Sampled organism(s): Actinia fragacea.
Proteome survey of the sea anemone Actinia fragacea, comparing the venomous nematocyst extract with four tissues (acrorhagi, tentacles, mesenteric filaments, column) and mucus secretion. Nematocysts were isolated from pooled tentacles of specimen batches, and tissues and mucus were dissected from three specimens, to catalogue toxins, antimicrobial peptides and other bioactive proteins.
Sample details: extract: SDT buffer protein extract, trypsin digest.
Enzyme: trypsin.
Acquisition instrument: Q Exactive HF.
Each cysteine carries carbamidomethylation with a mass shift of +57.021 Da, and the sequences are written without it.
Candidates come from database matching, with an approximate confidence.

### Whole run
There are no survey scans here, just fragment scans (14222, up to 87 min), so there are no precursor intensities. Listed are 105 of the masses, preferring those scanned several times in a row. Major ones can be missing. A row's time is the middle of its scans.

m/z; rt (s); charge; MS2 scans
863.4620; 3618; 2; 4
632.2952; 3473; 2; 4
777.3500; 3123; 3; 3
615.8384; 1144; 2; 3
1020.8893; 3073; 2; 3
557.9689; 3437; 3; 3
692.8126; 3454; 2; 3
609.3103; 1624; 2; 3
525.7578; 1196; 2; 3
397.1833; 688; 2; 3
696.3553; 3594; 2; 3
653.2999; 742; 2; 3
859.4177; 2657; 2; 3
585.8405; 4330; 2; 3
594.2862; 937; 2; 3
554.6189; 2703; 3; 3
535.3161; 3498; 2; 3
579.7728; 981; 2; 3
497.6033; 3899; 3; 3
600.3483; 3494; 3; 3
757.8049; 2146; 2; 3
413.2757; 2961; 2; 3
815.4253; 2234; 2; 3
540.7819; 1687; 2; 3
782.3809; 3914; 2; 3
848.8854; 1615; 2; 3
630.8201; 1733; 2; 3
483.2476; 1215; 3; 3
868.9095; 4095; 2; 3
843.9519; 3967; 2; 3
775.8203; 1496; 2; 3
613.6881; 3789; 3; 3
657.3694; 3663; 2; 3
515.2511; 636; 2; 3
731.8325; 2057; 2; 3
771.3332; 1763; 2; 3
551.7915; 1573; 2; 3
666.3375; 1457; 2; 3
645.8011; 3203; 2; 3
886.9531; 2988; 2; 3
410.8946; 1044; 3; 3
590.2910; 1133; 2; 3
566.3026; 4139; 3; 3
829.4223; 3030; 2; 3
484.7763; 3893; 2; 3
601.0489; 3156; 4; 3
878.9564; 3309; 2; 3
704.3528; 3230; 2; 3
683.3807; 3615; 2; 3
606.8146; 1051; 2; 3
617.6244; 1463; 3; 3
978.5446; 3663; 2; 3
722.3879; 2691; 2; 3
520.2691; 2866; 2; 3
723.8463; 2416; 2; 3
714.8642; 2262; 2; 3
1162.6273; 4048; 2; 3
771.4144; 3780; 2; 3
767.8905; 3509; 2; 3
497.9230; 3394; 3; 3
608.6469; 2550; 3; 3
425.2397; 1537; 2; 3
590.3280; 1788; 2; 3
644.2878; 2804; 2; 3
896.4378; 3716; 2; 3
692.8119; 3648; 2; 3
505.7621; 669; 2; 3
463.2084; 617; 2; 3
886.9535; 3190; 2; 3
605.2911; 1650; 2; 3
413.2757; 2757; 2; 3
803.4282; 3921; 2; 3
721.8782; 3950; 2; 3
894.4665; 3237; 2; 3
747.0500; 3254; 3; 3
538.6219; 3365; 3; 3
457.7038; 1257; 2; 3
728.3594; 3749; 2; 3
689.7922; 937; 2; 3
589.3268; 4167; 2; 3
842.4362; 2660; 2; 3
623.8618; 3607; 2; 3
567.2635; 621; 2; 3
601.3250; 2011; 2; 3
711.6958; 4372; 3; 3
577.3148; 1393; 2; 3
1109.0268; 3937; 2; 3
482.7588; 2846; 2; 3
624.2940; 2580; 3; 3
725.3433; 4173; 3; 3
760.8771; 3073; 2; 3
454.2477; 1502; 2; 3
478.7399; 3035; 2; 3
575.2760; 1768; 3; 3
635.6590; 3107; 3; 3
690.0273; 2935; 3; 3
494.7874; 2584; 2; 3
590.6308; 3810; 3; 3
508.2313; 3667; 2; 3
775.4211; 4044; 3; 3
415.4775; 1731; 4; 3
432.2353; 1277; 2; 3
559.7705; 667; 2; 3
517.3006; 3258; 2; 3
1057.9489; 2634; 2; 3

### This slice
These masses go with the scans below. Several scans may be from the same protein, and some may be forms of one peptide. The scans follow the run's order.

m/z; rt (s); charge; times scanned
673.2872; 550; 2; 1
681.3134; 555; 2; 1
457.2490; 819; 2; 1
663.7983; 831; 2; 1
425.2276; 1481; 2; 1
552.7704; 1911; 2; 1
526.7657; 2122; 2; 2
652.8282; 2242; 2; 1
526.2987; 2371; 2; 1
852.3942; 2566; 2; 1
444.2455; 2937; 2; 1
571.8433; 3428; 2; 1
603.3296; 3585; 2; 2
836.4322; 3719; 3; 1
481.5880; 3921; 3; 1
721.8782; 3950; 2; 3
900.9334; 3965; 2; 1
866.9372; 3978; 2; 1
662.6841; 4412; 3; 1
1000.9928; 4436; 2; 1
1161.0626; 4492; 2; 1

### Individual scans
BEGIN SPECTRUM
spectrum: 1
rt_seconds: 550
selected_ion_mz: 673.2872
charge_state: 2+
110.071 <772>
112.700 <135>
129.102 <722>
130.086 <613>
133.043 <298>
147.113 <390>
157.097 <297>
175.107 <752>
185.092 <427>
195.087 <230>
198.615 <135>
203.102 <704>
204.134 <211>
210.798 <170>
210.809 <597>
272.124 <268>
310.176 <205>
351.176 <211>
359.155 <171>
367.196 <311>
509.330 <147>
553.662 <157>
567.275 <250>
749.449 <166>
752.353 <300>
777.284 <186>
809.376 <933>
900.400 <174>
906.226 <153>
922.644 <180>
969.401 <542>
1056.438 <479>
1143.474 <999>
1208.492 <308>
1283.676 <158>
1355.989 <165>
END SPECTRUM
Assignments: 147.113 y1 | 310.176 y2 | 367.196 y3 | 567.275 y5 | 752.353 y7 | 809.376 y8 | 969.401 y9 | 1056.438 y10 | 1143.474 y11 | 203.102 b2 | 129.102 y1-H2O | 130.086 y1-NH3 | 185.092 b2-H2O | 272.124 b3-H2O | 359.155 b4-H2O | 175.107 a2 | 133.043 Imm-C(cam)
Putative IDs: {"TTSSCGGQAEGYK": "very strong, 99%"}
Protein: receptor protein-tyrosine kinase (LOC116286861, A0A6P8H1N0, Actinia tenebrosa)

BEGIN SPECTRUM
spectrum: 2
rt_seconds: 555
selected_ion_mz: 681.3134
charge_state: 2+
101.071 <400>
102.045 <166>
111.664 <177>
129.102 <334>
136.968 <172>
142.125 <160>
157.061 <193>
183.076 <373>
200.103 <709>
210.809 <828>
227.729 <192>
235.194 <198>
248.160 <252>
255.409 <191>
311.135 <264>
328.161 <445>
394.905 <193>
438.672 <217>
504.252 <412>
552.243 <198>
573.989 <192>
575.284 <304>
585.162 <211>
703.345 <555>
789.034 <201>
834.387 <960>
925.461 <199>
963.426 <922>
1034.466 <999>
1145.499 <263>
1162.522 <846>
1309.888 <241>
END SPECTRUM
Assignments: 504.252 y4 | 575.284 y5 | 703.345 y6 | 834.387 y7 | 963.426 y8 | 1034.466 y9 | 1162.522 y10 | 200.103 b2 | 328.161 b3 | 1145.499 y10-NH3 | 183.076 b2-NH3 | 311.135 b3-NH3 | 101.071 Imm-Q
Putative IDs: {"AQQAEMQANQSR": "very strong, 99%"}
Protein: Epidermal growth factor receptor kinase substrate 8-like protein 2 (LOC116306399, A0A6P8IYQ6, Actinia tenebrosa)

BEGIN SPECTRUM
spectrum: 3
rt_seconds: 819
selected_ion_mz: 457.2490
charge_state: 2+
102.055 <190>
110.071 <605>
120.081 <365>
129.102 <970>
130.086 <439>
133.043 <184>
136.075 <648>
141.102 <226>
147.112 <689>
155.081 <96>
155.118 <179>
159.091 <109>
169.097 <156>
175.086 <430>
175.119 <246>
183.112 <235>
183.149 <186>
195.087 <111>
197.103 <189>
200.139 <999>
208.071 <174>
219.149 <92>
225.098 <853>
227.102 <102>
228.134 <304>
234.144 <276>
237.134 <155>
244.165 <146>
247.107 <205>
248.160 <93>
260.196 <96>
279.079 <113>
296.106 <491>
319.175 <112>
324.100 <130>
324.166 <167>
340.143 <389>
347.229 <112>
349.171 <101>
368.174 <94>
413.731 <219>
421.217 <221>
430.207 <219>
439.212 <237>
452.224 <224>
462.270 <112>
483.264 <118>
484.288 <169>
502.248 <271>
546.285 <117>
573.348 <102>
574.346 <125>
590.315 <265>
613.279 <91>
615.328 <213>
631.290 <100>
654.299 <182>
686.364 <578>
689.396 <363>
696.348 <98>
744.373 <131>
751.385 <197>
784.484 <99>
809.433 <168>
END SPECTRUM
Assignments: 147.112 y1 | 248.160 y2 | 347.229 y3 | 484.288 y4 | 615.328 y5 | 686.364 y6 | 228.134 b2 | 430.207 b4 | 129.102 y1-H2O | 130.086 y1-NH3 | 200.139 a2 | 340.143 AMH internal | 368.174 MHV internal | 439.212 AMHV internal | 110.071 Imm-H
Putative IDs: {"NLAMHVTK": "very strong, 99%"}
Protein: RNA-binding protein RO60 (LOC116296927, A0A6P8HZQ9, Actinia tenebrosa)

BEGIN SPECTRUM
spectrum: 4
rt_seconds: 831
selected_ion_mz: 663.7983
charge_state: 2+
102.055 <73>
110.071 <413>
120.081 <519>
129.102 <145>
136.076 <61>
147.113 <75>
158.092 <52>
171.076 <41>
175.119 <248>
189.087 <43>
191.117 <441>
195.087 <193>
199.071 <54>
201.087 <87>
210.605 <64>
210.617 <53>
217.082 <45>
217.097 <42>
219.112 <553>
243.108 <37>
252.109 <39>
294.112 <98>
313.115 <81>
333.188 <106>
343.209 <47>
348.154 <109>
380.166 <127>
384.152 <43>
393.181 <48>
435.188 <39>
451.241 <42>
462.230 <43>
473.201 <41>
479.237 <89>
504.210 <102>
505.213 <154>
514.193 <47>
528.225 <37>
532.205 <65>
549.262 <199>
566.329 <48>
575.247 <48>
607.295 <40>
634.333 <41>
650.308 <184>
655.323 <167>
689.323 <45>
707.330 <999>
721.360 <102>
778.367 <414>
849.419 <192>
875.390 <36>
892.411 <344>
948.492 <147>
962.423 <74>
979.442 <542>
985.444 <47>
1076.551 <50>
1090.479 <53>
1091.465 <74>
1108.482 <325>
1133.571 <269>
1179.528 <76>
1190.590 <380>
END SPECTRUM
Assignments: 175.119 y1 | 333.188 y3 | 462.230 y4 | 549.262 y5 | 650.308 y6 | 707.330 y7 | 778.367 y8 | 892.411 y9 | 979.442 y10 | 1108.482 y11 | 1179.528 y12 | 219.112 b2 | 348.154 b3 | 435.188 b4 | 158.092 y1-NH3 | 689.323 y7-H2O | 875.390 y9-NH3 | 962.423 y10-NH3 | 1090.479 y11-H2O | 1091.465 y11-NH3 | 532.205 b5-NH3 | 191.117 a2 | 171.076 TS-H2O internal | 189.087 TS internal | 199.071 ES-H2O internal | 201.087 AE internal | 217.082 ES internal | 243.108 NAG internal | 102.055 Imm-E | 120.081 Imm-F
Putative IDs: {"FAESNAGTSESAR": "very strong, 99%"}
Protein: Aminopeptidase (LOC116296265, A0A6P8I5A7, Actinia tenebrosa)

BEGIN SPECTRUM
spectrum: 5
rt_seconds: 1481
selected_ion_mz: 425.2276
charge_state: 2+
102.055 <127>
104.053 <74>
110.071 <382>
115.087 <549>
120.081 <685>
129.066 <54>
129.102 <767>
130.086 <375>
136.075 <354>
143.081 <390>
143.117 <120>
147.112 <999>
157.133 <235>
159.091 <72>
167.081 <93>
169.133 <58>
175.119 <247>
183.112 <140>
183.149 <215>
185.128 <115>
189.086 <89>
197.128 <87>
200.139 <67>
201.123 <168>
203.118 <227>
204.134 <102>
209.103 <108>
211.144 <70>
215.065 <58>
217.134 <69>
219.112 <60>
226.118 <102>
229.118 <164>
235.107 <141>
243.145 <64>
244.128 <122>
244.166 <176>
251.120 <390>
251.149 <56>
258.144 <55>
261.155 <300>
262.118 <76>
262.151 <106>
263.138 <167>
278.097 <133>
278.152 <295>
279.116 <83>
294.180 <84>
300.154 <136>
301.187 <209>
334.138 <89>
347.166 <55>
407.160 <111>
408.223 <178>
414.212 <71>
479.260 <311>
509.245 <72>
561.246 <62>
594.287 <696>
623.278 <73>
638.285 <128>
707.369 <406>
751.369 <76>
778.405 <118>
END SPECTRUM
Assignments: 147.112 y1 | 261.155 y2 | 408.223 y3 | 479.260 y4 | 594.287 y5 | 707.369 y6 | 778.405 y7 | 143.081 b2 | 129.102 y1-H2O | 130.086 y1-NH3 | 243.145 y2-H2O | 244.128 y2-NH3 | 115.087 a2 | 157.133 AI-CO internal | 185.128 AI internal | 201.123 ID-CO internal | 219.112 AF internal | 229.118 ID internal | 262.118 FN internal | 300.154 AID internal | 334.138 DAF internal | 120.081 Imm-F
Putative IDs: {"AAIDAFNK": "very strong, 99%"}
Protein: Xanthine dehydrogenase/oxidase-like (LOC116298401, A0A6P8ICI0, Actinia tenebrosa)

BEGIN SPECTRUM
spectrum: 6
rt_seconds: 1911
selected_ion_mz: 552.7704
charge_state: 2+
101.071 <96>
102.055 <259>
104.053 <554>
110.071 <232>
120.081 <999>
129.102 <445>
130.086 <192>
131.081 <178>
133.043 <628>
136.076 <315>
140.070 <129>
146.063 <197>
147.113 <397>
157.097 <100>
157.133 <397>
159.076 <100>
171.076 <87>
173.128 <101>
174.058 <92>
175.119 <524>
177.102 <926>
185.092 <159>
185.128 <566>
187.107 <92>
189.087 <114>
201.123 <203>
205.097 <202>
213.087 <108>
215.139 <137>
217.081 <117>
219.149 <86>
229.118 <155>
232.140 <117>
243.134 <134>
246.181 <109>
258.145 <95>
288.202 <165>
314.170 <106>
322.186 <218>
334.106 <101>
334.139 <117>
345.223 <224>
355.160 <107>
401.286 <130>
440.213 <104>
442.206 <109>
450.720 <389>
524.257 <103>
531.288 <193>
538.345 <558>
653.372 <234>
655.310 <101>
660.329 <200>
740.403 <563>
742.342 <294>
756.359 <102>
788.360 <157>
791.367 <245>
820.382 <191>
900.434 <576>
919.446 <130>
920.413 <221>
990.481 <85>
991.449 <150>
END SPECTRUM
Assignments: 175.119 y1 | 288.202 y2 | 345.223 y3 | 531.288 y5 | 660.329 y6 | 791.367 y7 | 920.413 y8 | 991.449 y9 | 185.128 b2 | 314.170 b3 | 157.133 a2 | 102.055 Imm-E | 104.053 Imm-M
Putative IDs: {"IAEMEADGLR": "very strong, 99%"}
Protein: Tropomyosin-1-like (LOC116307355, A0A6P8J928, Actinia tenebrosa)

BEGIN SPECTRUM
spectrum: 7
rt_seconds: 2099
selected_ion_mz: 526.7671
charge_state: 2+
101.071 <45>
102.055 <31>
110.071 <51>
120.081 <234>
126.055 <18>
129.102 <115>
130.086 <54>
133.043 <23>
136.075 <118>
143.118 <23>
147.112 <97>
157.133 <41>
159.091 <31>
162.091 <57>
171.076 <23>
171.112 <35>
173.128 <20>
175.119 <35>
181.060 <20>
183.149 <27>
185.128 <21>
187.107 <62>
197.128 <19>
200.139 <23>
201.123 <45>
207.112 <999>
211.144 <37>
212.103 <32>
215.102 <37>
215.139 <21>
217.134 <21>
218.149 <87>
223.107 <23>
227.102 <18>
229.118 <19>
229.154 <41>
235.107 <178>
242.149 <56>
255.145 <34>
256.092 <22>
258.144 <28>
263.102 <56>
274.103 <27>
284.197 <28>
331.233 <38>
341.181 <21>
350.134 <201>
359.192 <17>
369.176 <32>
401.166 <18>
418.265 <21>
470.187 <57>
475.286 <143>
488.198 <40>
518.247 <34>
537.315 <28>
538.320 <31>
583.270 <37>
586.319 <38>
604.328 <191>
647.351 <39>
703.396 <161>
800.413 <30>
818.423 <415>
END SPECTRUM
Assignments: 147.112 y1 | 218.149 y2 | 331.233 y3 | 418.265 y4 | 475.286 y5 | 604.328 y6 | 703.396 y7 | 818.423 y8 | 235.107 b2 | 350.134 b3 | 129.102 y1-H2O | 130.086 y1-NH3 | 200.139 y2-H2O | 201.123 y2-NH3 | 586.319 y6-H2O | 800.413 y8-H2O | 207.112 a2 | 518.247 precursor-NH3²⁺ | 157.133 IA-CO internal | 185.128 IA internal | 187.107 DV-CO internal | 215.102 DV internal | 229.118 VE internal | 256.092 EGS-H2O internal | 258.144 GSI internal | 263.102 FD internal | 274.103 EGS internal | 401.166 DVEG internal | 102.055 Imm-E | 120.081 Imm-F
Putative IDs: {"SFDVEGSIAK": "very strong, 99%"}
Protein: Transaldolase (LOC116300238, A0A6P8IA19, Actinia tenebrosa)

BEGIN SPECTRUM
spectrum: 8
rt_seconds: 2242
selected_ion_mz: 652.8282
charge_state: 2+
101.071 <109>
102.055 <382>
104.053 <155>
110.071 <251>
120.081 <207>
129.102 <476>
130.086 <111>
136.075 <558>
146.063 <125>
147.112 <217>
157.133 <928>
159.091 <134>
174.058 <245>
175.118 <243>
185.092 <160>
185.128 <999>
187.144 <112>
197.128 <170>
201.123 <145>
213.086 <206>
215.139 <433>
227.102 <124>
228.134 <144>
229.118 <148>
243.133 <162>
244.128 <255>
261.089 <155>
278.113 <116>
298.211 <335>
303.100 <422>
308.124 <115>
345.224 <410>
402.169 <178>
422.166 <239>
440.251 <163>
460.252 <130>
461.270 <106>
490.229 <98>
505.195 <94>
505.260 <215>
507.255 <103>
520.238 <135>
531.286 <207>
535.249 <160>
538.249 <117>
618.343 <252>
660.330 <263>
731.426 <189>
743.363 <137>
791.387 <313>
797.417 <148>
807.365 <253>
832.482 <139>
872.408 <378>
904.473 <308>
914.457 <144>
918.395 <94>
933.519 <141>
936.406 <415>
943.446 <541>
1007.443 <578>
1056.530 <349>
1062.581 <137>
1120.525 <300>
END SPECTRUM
Against scan 6, this peptide measures about 200.12 Da heavier. Shared peaks include scan 6's y1, y3, y5 and y6. Shifted by that mass: that scan's y8 to 1120.525 (y10 here).
Assignments: 175.118 y1 | 345.224 y3 | 460.252 y4 | 531.286 y5 | 660.330 y6 | 807.365 y7 | 936.406 y8 | 1007.443 y9 | 1120.525 y10 | 185.128 b2 | 298.211 b3 | 743.363 y7-CH4SO | 872.408 y8-CH4SO | 918.395 y8-H2O | 943.446 y9-CH4SO | 1056.530 y10-CH4SO | 157.133 a2 | 102.055 Imm-E | 104.053 Imm-M
Putative IDs: {"AIIAEM[+15.9949]EADGLR": "very strong, 99%"}
Protein: Tropomyosin-1-like (LOC116307355, A0A6P8J928, Actinia tenebrosa)
Probably co-isolated: ELETTIITQEK/2 at m/z 652.85, with 147.112 y1 | 243.133 b2 | 505.260 y4 | 618.343 y5 | 731.426 y6 | 933.519 y8

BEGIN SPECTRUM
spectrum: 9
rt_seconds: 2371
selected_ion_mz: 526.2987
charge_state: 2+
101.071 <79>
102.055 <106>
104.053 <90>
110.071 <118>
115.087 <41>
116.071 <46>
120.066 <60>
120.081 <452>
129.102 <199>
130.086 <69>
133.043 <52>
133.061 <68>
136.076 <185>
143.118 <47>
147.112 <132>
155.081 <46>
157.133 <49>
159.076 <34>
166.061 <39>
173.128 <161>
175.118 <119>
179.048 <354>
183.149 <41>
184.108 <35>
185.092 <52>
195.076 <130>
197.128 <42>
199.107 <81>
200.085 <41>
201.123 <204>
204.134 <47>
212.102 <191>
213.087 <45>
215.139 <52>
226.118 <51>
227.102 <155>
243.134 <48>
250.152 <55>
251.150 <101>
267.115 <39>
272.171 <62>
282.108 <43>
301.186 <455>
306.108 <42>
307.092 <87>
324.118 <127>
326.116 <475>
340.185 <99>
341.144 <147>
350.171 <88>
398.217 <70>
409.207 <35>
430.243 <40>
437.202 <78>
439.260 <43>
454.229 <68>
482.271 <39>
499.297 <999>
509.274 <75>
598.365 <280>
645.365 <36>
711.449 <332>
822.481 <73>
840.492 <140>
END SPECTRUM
Assignments: 175.118 y1 | 499.297 y5 | 250.152 y5²⁺ | 598.365 y6 | 711.449 y7 | 840.492 y8 | 212.102 b2 | 341.144 b3 | 454.229 b4 | 482.271 y5-NH3 | 822.481 y8-H2O | 195.076 b2-NH3 | 324.118 b3-NH3 | 437.202 b4-NH3 | 184.108 a2 | 340.185 PEL internal | 102.055 Imm-E
Putative IDs: {"NPELVPGIGR": "very strong, 99%"}
Protein: Large ribosomal subunit protein eL6 (LOC116291922, A0A6P8HF32, Actinia tenebrosa)

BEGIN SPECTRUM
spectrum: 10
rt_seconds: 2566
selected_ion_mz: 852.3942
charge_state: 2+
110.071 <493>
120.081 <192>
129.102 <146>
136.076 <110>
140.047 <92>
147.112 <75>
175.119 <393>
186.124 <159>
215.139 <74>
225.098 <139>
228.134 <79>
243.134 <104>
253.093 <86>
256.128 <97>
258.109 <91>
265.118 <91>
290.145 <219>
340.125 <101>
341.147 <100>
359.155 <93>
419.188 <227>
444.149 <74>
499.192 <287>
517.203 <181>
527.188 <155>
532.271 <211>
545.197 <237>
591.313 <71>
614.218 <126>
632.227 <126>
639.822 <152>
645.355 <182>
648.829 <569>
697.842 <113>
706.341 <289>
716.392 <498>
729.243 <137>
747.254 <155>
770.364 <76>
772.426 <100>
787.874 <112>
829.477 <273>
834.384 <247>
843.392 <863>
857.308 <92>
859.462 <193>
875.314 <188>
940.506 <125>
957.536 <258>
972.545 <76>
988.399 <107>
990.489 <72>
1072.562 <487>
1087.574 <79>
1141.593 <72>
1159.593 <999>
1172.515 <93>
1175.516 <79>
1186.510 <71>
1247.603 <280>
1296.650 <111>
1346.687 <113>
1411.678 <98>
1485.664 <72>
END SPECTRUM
Assignments: 175.119 y1 | 290.145 y2 | 419.188 y3 | 532.271 y4 | 645.355 y5 | 716.392 y6 | 829.477 y7 | 957.536 y8 | 1072.562 y9 | 1159.593 y10 | 1296.650 y11 | 648.829 y11²⁺ | 1411.678 y12 | 706.341 y12²⁺ | 787.874 y13²⁺ | 545.197 b4 | 632.227 b5 | 747.254 b6 | 875.314 b7 | 988.399 b8 | 1172.515 b10 | 940.506 y8-NH3 | 639.822 y11-H2O²⁺ | 527.188 b4-H2O | 614.218 b5-H2O | 729.243 b6-H2O | 857.308 b7-H2O | 265.118 a2 | 517.203 a4 | 843.392 precursor-H2O²⁺ | 215.139 LE-CO internal | 225.098 HS internal | 243.134 LE internal | 253.093 DH internal | 340.125 DHS internal | 110.071 Imm-H | 136.076 Imm-Y
Putative IDs: {"EYDHSDQIALLEDR": "very strong, 99%"}
Protein: Tropomyosin-1-like (LOC116307355, A0A6P8J928, Actinia tenebrosa)

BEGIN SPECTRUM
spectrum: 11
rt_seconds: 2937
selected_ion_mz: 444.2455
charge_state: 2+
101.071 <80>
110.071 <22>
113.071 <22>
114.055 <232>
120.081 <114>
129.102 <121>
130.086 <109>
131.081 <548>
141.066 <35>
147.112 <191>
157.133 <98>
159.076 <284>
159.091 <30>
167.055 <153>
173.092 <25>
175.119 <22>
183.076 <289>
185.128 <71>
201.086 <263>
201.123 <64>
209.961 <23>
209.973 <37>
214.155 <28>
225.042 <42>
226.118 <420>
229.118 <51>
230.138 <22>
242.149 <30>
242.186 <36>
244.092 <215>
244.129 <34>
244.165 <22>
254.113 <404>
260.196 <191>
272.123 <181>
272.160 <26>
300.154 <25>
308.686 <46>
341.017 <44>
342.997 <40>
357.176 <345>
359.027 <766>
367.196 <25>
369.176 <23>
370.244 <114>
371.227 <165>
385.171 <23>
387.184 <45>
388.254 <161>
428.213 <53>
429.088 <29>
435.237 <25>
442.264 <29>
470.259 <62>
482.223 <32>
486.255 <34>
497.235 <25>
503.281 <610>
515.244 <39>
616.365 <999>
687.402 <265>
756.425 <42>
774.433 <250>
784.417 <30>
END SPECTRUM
Assignments: 147.112 y1 | 260.196 y2 | 388.254 y3 | 503.281 y4 | 616.365 y5 | 308.686 y5²⁺ | 687.402 y6 | 774.433 y7 | 114.055 b1 | 201.086 b2 | 272.123 b3 | 129.102 y1-H2O | 130.086 y1-NH3 | 242.186 y2-H2O | 370.244 y3-H2O | 371.227 y3-NH3 | 486.255 y4-NH3 | 756.425 y7-H2O | 183.076 b2-H2O | 254.113 b3-H2O | 367.196 b4-H2O | 482.223 b5-H2O | 173.092 a2 | 244.129 a3 | 435.237 precursor-H2O²⁺ | 131.081 SA-CO internal | 141.066 SA-H2O internal | 157.133 AL-CO internal | 159.076 SA internal | 185.128 AL internal | 201.123 LD-CO internal | 214.155 QL-CO internal | 229.118 LD internal | 242.149 QL internal | 244.092 DQ internal | 272.160 SAL internal | 300.154 ALD internal | 357.176 LDQ internal | 387.184 SALD internal | 428.213 ALDQ internal | 470.259 LDQL internal | 101.071 Imm-Q
Putative IDs: {"[+42.0106]-ASALDQLK": "very strong, 99%"}
Protein: Transaldolase (LOC116300238, A0A6P8IA19, Actinia tenebrosa)

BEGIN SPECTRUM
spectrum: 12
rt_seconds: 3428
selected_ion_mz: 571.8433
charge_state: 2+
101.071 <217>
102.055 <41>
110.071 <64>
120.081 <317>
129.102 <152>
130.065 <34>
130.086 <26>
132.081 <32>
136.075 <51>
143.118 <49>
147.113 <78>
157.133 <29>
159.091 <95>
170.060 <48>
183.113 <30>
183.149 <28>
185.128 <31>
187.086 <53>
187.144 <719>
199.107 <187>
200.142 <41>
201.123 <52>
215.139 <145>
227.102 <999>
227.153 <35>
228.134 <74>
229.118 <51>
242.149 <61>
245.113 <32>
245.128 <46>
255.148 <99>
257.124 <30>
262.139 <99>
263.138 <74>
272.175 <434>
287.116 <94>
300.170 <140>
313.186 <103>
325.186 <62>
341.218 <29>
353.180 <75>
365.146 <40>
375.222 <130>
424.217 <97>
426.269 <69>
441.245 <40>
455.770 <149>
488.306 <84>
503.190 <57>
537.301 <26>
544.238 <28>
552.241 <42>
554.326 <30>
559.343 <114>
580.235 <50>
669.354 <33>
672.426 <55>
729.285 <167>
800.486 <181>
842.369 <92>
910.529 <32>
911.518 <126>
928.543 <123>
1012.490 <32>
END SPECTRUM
Assignments: 147.113 y1 | 262.139 y2 | 375.222 y3 | 488.306 y4 | 559.343 y5 | 672.426 y6 | 800.486 y8 | 928.543 y9 | 215.139 b2 | 129.102 y1-H2O | 130.086 y1-NH3 | 245.113 y2-NH3 | 910.529 y9-H2O | 911.518 y9-NH3 | 455.770 y9-H2O²⁺ | 325.186 b3-H2O | 187.144 a2 | 242.149 GAL internal | 257.124 QGA internal | 313.186 GALA internal | 101.071 Imm-Q
Putative IDs: {"TLQGALAILDK": "very strong, 99%"}
Protein: Xanthine dehydrogenase/oxidase-like (LOC116298401, A0A6P8ICI0, Actinia tenebrosa)

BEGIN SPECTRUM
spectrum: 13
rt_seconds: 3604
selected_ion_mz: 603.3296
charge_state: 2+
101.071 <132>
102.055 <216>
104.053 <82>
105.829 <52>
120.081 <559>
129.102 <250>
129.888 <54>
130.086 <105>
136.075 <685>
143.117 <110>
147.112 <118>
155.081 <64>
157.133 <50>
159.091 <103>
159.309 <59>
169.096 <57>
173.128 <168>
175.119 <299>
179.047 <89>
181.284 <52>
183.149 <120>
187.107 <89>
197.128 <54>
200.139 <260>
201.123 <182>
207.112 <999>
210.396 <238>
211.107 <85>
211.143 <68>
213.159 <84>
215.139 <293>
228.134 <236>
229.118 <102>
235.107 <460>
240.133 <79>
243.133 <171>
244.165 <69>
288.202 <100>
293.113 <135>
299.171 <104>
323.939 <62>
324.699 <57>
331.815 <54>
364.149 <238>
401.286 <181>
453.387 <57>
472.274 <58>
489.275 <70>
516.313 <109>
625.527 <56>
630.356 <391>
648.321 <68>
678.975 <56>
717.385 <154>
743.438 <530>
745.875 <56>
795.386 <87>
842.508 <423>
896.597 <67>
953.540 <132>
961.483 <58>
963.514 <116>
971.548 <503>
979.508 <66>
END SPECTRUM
Assignments: 175.119 y1 | 288.202 y2 | 401.286 y3 | 516.313 y4 | 630.356 y5 | 743.438 y6 | 842.508 y7 | 971.548 y8 | 235.107 b2 | 364.149 b3 | 953.540 y8-H2O | 207.112 a2 | 200.139 LN-CO internal | 201.123 EV-CO internal | 211.107 EV-H2O internal | 213.159 VL internal | 228.134 LN internal | 229.118 EV internal | 293.113 YE internal | 102.055 Imm-E | 136.075 Imm-Y
Putative IDs: {"AYEVLNDILR": "very strong, 99%"}
Protein: RNA-binding protein RO60 (LOC116296927, A0A6P8HZQ9, Actinia tenebrosa)

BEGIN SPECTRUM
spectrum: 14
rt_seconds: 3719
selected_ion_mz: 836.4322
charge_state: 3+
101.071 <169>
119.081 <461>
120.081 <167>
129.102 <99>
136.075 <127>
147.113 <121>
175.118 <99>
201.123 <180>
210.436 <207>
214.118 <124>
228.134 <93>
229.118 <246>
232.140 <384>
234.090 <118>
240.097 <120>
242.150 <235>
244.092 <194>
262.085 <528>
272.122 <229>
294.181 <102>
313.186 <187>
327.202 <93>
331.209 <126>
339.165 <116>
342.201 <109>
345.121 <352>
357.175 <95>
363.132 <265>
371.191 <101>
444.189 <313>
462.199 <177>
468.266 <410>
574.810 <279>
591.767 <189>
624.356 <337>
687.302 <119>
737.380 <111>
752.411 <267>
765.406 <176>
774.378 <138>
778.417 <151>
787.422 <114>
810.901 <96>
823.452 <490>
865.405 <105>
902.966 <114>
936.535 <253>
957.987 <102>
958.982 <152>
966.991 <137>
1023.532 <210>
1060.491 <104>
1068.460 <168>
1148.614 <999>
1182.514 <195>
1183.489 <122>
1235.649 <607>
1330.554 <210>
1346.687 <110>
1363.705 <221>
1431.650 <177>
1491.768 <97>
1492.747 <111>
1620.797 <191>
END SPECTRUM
Assignments: 175.118 y1 | 232.140 y2 | 331.209 y3 | 468.266 y4 | 624.356 y6 | 752.411 y7 | 823.452 y8 | 936.535 y9 | 1148.614 y11 | 574.810 y11²⁺ | 1235.649 y12 | 1363.705 y13 | 1491.768 y14 | 1620.797 y15 | 810.901 y15²⁺ | 902.966 y17²⁺ | 966.991 y18²⁺ | 1023.532 y19²⁺ | 262.085 b2 | 363.132 b3 | 462.199 b4 | 774.378 b7 | 1346.687 y13-NH3 | 737.380 y14-H2O²⁺ | 957.987 y18-H2O²⁺ | 345.121 b3-H2O | 444.189 b4-H2O | 234.090 a2 | 201.123 TV internal | 229.118 DI internal | 242.150 LQ internal | 313.186 LQA internal | 371.191 IEQ internal | 101.071 Imm-Q
Putative IDs: {"TCTVLQAIEQQSPDIAQGVHVGR": "strong, 90%"}
Protein: S-adenosylmethionine synthase (LOC116303935, A0A6P8IT12, Actinia tenebrosa)

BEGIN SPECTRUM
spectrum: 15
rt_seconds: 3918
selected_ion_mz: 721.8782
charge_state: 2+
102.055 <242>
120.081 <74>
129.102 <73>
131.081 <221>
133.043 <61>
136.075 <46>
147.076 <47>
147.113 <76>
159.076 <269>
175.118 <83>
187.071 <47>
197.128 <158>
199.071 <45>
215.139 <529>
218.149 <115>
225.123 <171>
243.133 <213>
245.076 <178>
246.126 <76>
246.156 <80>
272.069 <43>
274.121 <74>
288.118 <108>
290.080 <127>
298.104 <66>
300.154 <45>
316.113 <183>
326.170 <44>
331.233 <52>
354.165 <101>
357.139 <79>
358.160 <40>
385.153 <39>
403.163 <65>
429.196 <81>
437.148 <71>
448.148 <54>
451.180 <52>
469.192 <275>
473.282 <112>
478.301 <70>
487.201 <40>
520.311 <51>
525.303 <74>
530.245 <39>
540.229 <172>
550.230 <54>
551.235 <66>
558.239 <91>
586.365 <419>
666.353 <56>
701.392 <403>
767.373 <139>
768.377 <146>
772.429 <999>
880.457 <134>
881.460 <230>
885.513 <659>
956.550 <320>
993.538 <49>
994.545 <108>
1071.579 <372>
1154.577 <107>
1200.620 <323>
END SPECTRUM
Assignments: 175.118 y1 | 246.156 y2 | 473.282 y4 | 586.365 y5 | 701.392 y6 | 772.429 y7 | 885.513 y8 | 956.550 y9 | 1071.579 y10 | 1200.620 y11 | 243.133 b2 | 487.201 b4 | 558.239 b5 | 225.123 b2-H2O | 354.165 b3-H2O | 469.192 b4-H2O | 540.229 b5-H2O | 102.055 a1 | 215.139 a2 | 530.245 a5 | 159.076 DA-CO internal | 187.071 DA internal | 245.076 ED internal | 298.104 EDA-H2O internal | 300.154 DAL internal | 316.113 EDA internal | 358.160 LED internal | 429.196 LEDA internal
Putative IDs: {"ELEDALADLNIAR": "very strong, 99%"}
Protein: Tropomyosin-1-like (LOC116307355, A0A6P8J928, Actinia tenebrosa)

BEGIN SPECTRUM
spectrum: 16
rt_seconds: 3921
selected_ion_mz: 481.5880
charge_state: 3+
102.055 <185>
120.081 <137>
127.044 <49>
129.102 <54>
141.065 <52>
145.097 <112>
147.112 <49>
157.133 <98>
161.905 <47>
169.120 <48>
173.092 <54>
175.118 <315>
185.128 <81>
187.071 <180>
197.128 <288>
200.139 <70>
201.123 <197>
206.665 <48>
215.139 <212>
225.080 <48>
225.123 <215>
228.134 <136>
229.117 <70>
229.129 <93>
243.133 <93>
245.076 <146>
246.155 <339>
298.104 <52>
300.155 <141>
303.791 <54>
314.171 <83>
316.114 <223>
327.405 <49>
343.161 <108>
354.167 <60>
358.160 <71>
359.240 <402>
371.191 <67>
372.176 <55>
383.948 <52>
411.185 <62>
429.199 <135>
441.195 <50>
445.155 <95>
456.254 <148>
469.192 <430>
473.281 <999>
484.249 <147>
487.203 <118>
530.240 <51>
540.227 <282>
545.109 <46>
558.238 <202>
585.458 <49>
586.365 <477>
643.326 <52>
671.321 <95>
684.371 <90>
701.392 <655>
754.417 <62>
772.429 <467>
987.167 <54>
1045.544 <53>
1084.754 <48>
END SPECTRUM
Same neutral mass as scan 15, at another charge and at about the same time. Recurring here: that scan's b4, b5, y1, y2, y4, y5, y6 and y7.
Assignments: 175.118 y1 | 246.155 y2 | 359.240 y3 | 473.281 y4 | 586.365 y5 | 701.392 y6 | 772.429 y7 | 243.133 b2 | 372.176 b3 | 487.203 b4 | 558.238 b5 | 671.321 b6 | 229.129 y2-NH3 | 456.254 y4-NH3 | 684.371 y6-NH3 | 754.417 y7-H2O | 225.123 b2-H2O | 354.167 b3-H2O | 469.192 b4-H2O | 540.227 b5-H2O | 102.055 a1 | 215.139 a2 | 530.240 a5 | 643.326 a6 | 157.133 AL-CO internal | 185.128 AL internal | 187.071 DA internal | 200.139 LN-CO internal | 201.123 DL-CO internal | 228.134 LN internal | 229.117 DL internal | 245.076 ED internal | 298.104 EDA-H2O internal | 300.155 DAL internal | 316.114 EDA internal | 343.161 DLN internal | 358.160 LED internal | 371.191 DALA internal | 429.199 LEDA internal
Putative IDs: {"ELEDALADLNIAR": "very strong, 99%"}
Protein: Tropomyosin-1-like (LOC116307355, A0A6P8J928, Actinia tenebrosa)

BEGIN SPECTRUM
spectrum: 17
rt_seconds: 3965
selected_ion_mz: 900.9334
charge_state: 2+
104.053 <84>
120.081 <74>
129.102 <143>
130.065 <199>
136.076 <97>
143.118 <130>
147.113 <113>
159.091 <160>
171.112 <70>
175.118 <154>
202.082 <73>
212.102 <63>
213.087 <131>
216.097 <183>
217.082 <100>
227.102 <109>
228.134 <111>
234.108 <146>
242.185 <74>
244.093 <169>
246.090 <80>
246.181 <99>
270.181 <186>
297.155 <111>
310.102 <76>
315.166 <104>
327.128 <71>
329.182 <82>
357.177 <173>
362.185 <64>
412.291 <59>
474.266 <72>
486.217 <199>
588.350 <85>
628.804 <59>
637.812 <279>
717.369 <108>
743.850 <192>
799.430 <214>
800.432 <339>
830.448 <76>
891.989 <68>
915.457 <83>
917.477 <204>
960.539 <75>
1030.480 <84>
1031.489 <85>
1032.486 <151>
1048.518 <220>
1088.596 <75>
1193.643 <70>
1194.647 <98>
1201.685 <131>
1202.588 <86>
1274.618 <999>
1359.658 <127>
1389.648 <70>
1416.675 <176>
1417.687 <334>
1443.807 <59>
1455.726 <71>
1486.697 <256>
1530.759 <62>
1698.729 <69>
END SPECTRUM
Assignments: 175.118 y1 | 717.369 y5 | 830.448 y6 | 917.477 y7 | 1048.518 y8 | 1274.618 y10 | 637.812 y10²⁺ | 1389.648 y11 | 1486.697 y12 | 743.850 y12²⁺ | 315.166 b3 | 1031.489 y8-NH3 | 628.804 y10-H2O²⁺ | 297.155 b3-H2O | 327.128 NPD internal | 357.177 LNE internal | 104.053 Imm-M | 159.091 Imm-W
Putative IDs: {"ISNPDPEMSLNEWIR": "very strong, 99%"}
Protein: Xanthine dehydrogenase/oxidase-like (LOC116298401, A0A6P8ICI0, Actinia tenebrosa)

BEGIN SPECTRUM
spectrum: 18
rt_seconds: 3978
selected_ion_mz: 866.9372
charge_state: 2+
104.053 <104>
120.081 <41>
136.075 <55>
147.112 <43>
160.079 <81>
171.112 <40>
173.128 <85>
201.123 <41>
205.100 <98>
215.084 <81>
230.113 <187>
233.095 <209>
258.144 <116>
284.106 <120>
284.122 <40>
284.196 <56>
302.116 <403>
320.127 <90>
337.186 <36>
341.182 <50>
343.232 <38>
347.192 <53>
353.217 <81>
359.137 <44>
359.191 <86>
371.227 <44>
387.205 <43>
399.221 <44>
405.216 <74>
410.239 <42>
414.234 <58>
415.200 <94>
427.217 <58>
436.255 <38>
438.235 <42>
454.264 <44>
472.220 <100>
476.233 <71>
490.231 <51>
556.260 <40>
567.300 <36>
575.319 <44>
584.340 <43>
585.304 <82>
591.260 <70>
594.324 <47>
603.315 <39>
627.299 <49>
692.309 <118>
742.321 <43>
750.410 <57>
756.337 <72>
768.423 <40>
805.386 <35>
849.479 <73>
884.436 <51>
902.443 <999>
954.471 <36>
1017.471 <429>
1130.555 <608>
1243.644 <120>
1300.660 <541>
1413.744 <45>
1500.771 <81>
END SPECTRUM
Assignments: 147.112 y1 | 1017.471 y9 | 1130.555 y10 | 1243.644 y11 | 1300.660 y12 | 1413.744 y13 | 1500.771 y14 | 233.095 b2 | 320.127 b3 | 490.231 b5 | 603.315 b6 | 215.084 b2-H2O | 302.116 b3-H2O | 415.200 b4-H2O | 472.220 b5-H2O | 585.304 b6-H2O | 205.100 a2 | 575.319 a6 | 171.112 IG internal | 173.128 SI-CO internal | 201.123 SI internal | 258.144 SIG internal | 284.196 IGI internal | 359.191 TSIG internal | 371.227 SIGI internal | 427.217 PLTD internal | 556.260 PLTDE internal | 627.299 PLTDEA internal | 104.053 Imm-M
Putative IDs: {"MTSIGILEPLTDEADK": "strong, 90%"}
Protein: RNA-binding protein RO60 (LOC116296927, A0A6P8HZQ9, Actinia tenebrosa)

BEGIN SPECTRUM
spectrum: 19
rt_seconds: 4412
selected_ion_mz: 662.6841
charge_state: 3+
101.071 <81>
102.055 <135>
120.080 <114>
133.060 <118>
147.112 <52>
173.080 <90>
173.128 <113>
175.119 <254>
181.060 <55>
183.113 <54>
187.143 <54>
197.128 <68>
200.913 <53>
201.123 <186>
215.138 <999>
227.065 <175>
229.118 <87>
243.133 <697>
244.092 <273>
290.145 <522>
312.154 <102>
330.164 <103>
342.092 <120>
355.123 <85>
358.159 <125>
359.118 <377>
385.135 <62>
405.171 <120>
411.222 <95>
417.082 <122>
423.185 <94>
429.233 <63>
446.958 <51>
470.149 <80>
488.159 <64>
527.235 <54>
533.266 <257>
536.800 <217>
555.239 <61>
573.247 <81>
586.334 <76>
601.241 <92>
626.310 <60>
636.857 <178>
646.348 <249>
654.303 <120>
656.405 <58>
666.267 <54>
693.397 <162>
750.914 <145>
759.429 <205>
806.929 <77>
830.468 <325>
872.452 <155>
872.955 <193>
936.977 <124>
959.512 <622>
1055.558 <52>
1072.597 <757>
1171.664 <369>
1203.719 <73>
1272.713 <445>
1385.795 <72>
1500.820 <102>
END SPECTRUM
Assignments: no assignments
Putative IDs: unidentified

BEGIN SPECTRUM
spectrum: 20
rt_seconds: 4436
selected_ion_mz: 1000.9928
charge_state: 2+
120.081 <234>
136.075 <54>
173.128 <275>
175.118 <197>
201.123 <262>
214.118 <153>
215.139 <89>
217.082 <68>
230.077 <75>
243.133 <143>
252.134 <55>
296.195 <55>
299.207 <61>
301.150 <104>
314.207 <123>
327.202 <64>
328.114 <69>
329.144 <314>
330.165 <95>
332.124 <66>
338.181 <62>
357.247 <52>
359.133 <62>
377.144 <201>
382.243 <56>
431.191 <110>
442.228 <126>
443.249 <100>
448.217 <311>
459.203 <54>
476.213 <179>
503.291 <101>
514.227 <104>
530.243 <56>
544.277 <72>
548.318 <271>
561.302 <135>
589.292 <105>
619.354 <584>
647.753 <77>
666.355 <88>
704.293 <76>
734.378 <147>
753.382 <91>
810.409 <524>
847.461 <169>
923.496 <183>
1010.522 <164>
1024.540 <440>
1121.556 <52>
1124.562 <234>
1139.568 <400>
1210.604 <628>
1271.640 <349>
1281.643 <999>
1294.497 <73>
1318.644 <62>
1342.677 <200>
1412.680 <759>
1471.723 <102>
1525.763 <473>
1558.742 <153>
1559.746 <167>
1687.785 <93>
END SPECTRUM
Assignments: 175.118 y1 | 503.291 y5 | 666.355 y6 | 753.382 y7 | 810.409 y8 | 923.496 y9 | 1024.540 y10 | 1139.568 y11 | 1210.604 y12 | 1281.643 y13 | 1412.680 y14 | 1525.763 y15 | 377.144 b4 | 476.213 b5 | 589.292 b6 | 1121.556 y11-H2O | 359.133 b4-H2O | 448.217 a5 | 561.302 a6 | 173.128 SL-CO internal | 201.123 SL internal | 214.118 GGV internal | 215.139 TL internal | 217.082 DT internal | 230.077 DGG internal | 327.202 GGVL internal | 329.144 DGGV internal | 330.165 DTL internal | 120.081 Imm-F | 136.075 Imm-Y
Putative IDs: {"FDGGVLMAADTLGSYGSLAR": "very strong, 99%"}
Protein: Proteasome subunit beta (LOC116306406, A0A6P8J431, Actinia tenebrosa)

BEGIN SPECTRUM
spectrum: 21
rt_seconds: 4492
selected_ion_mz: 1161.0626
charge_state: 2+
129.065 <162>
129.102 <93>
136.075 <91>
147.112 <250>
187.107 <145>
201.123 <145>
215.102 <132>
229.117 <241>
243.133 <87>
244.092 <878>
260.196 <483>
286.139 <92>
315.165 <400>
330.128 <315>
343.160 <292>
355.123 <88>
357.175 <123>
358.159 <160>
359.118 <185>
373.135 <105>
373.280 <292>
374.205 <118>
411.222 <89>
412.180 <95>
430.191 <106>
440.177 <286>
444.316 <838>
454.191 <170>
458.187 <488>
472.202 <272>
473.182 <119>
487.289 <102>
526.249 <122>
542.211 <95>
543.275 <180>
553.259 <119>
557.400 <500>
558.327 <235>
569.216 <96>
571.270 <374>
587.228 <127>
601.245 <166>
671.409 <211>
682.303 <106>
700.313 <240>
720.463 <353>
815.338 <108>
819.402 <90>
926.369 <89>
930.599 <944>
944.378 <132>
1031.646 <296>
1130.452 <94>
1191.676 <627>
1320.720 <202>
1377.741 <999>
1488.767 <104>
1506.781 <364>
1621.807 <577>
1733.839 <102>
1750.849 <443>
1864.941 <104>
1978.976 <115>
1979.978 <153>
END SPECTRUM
Assignments: 147.112 y1 | 260.196 y2 | 373.280 y3 | 444.316 y4 | 557.400 y5 | 720.463 y6 | 930.599 y8 | 1031.646 y9 | 1191.676 y10 | 1320.720 y11 | 1377.741 y12 | 1506.781 y13 | 1621.807 y14 | 1750.849 y15 | 1978.976 y17 | 129.065 b2 | 244.092 b3 | 343.160 b4 | 458.187 b5 | 571.270 b6 | 700.313 b7 | 815.338 b8 | 944.378 b9 | 1130.452 b11 | 129.102 y1-H2O | 1488.767 y13-H2O | 1733.839 y15-NH3 | 440.177 b5-H2O | 553.259 b6-H2O | 682.303 b7-H2O | 926.369 b9-H2O | 315.165 a4 | 430.191 a5 | 543.275 a6 | 187.107 DV-CO internal | 201.123 DL-CO internal | 215.102 DV internal | 229.117 DL internal | 243.133 LE internal | 286.139 ADV internal | 330.128 DVD internal | 358.159 DLE internal | 374.205 PLY internal | 487.289 PLYI internal | 558.327 PLYIA internal | 671.409 PLYIAI internal | 136.075 Imm-Y | 1979.978 y17 13C
Putative IDs: {"GADVDLEDEGECTPLYIAILK": "very strong, 99%"}
Protein: Myotrophin-like (LOC116307112, A0A6P8J7P5, Actinia tenebrosa)

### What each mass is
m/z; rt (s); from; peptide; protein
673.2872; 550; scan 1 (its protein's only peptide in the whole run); TTSSCGGQAEGYK; receptor protein-tyrosine kinase (A0A6P8H1N0) (rests on one peptide)
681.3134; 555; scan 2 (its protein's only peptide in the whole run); AQQAEMQANQSR; Epidermal growth factor receptor kinase substrate 8-like protein 2 (A0A6P8IYQ6) (rests on one peptide)
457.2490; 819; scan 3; NLAMHVTK; RNA-binding protein RO60 (A0A6P8HZQ9)
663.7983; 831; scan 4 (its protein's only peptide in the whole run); FAESNAGTSESAR; Aminopeptidase (A0A6P8I5A7) (rests on one peptide)
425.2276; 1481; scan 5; AAIDAFNK; Xanthine dehydrogenase/oxidase-like (A0A6P8ICI0)
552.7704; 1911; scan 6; IAEMEADGLR; Tropomyosin-1-like (A0A6P8J928)
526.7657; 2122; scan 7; SFDVEGSIAK; Transaldolase (A0A6P8IA19)
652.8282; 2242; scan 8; AIIAEM[+15.9949]EADGLR; Tropomyosin-1-like (A0A6P8J928)
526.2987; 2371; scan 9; NPELVPGIGR; Large ribosomal subunit protein eL6 (A0A6P8HF32)
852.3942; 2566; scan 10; EYDHSDQIALLEDR; Tropomyosin-1-like (A0A6P8J928)
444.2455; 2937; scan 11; [+42.0106]-ASALDQLK; Transaldolase (A0A6P8IA19)
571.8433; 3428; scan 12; TLQGALAILDK; Xanthine dehydrogenase/oxidase-like (A0A6P8ICI0)
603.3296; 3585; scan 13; AYEVLNDILR; RNA-binding protein RO60 (A0A6P8HZQ9)
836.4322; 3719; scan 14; TCTVLQAIEQQSPDIAQGVHVGR; S-adenosylmethionine synthase (A0A6P8IT12)
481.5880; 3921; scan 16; ELEDALADLNIAR; Tropomyosin-1-like (A0A6P8J928)
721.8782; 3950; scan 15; ELEDALADLNIAR; Tropomyosin-1-like (A0A6P8J928)
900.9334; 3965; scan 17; ISNPDPEMSLNEWIR; Xanthine dehydrogenase/oxidase-like (A0A6P8ICI0)
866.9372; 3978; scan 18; MTSIGILEPLTDEADK; RNA-binding protein RO60 (A0A6P8HZQ9)
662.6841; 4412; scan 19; unlabelled; -
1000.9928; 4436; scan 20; FDGGVLMAADTLGSYGSLAR; Proteasome subunit beta (A0A6P8J431)
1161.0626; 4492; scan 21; GADVDLEDEGECTPLYIAILK; Myotrophin-like (A0A6P8J7P5)

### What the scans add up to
- Scans 3, 13 and 18: 3 peptides of RNA-binding protein RO60 (LOC116296927, A0A6P8HZQ9, Actinia tenebrosa). These scans cover residues 128-137, 178-185 and 303-318 of its 556 residues.
- Scans 5, 12 and 17: 3 peptides of Xanthine dehydrogenase/oxidase-like (LOC116298401, A0A6P8ICI0, Actinia tenebrosa). These scans cover residues 69-83, 495-505 and 983-990 of its 1307 residues.
- Scans 6, 8, 10, 15 and 16: 4 peptides of Tropomyosin-1-like (LOC116307355, A0A6P8J928, Actinia tenebrosa). These scans cover residues 36-47, 92-105 and 231-243 of its 244 residues.
- Scans 7 and 11: 2 peptides of Transaldolase (LOC116300238, A0A6P8IA19, Actinia tenebrosa). These scans cover residues 2-9 and 102-111 of its 322 residues.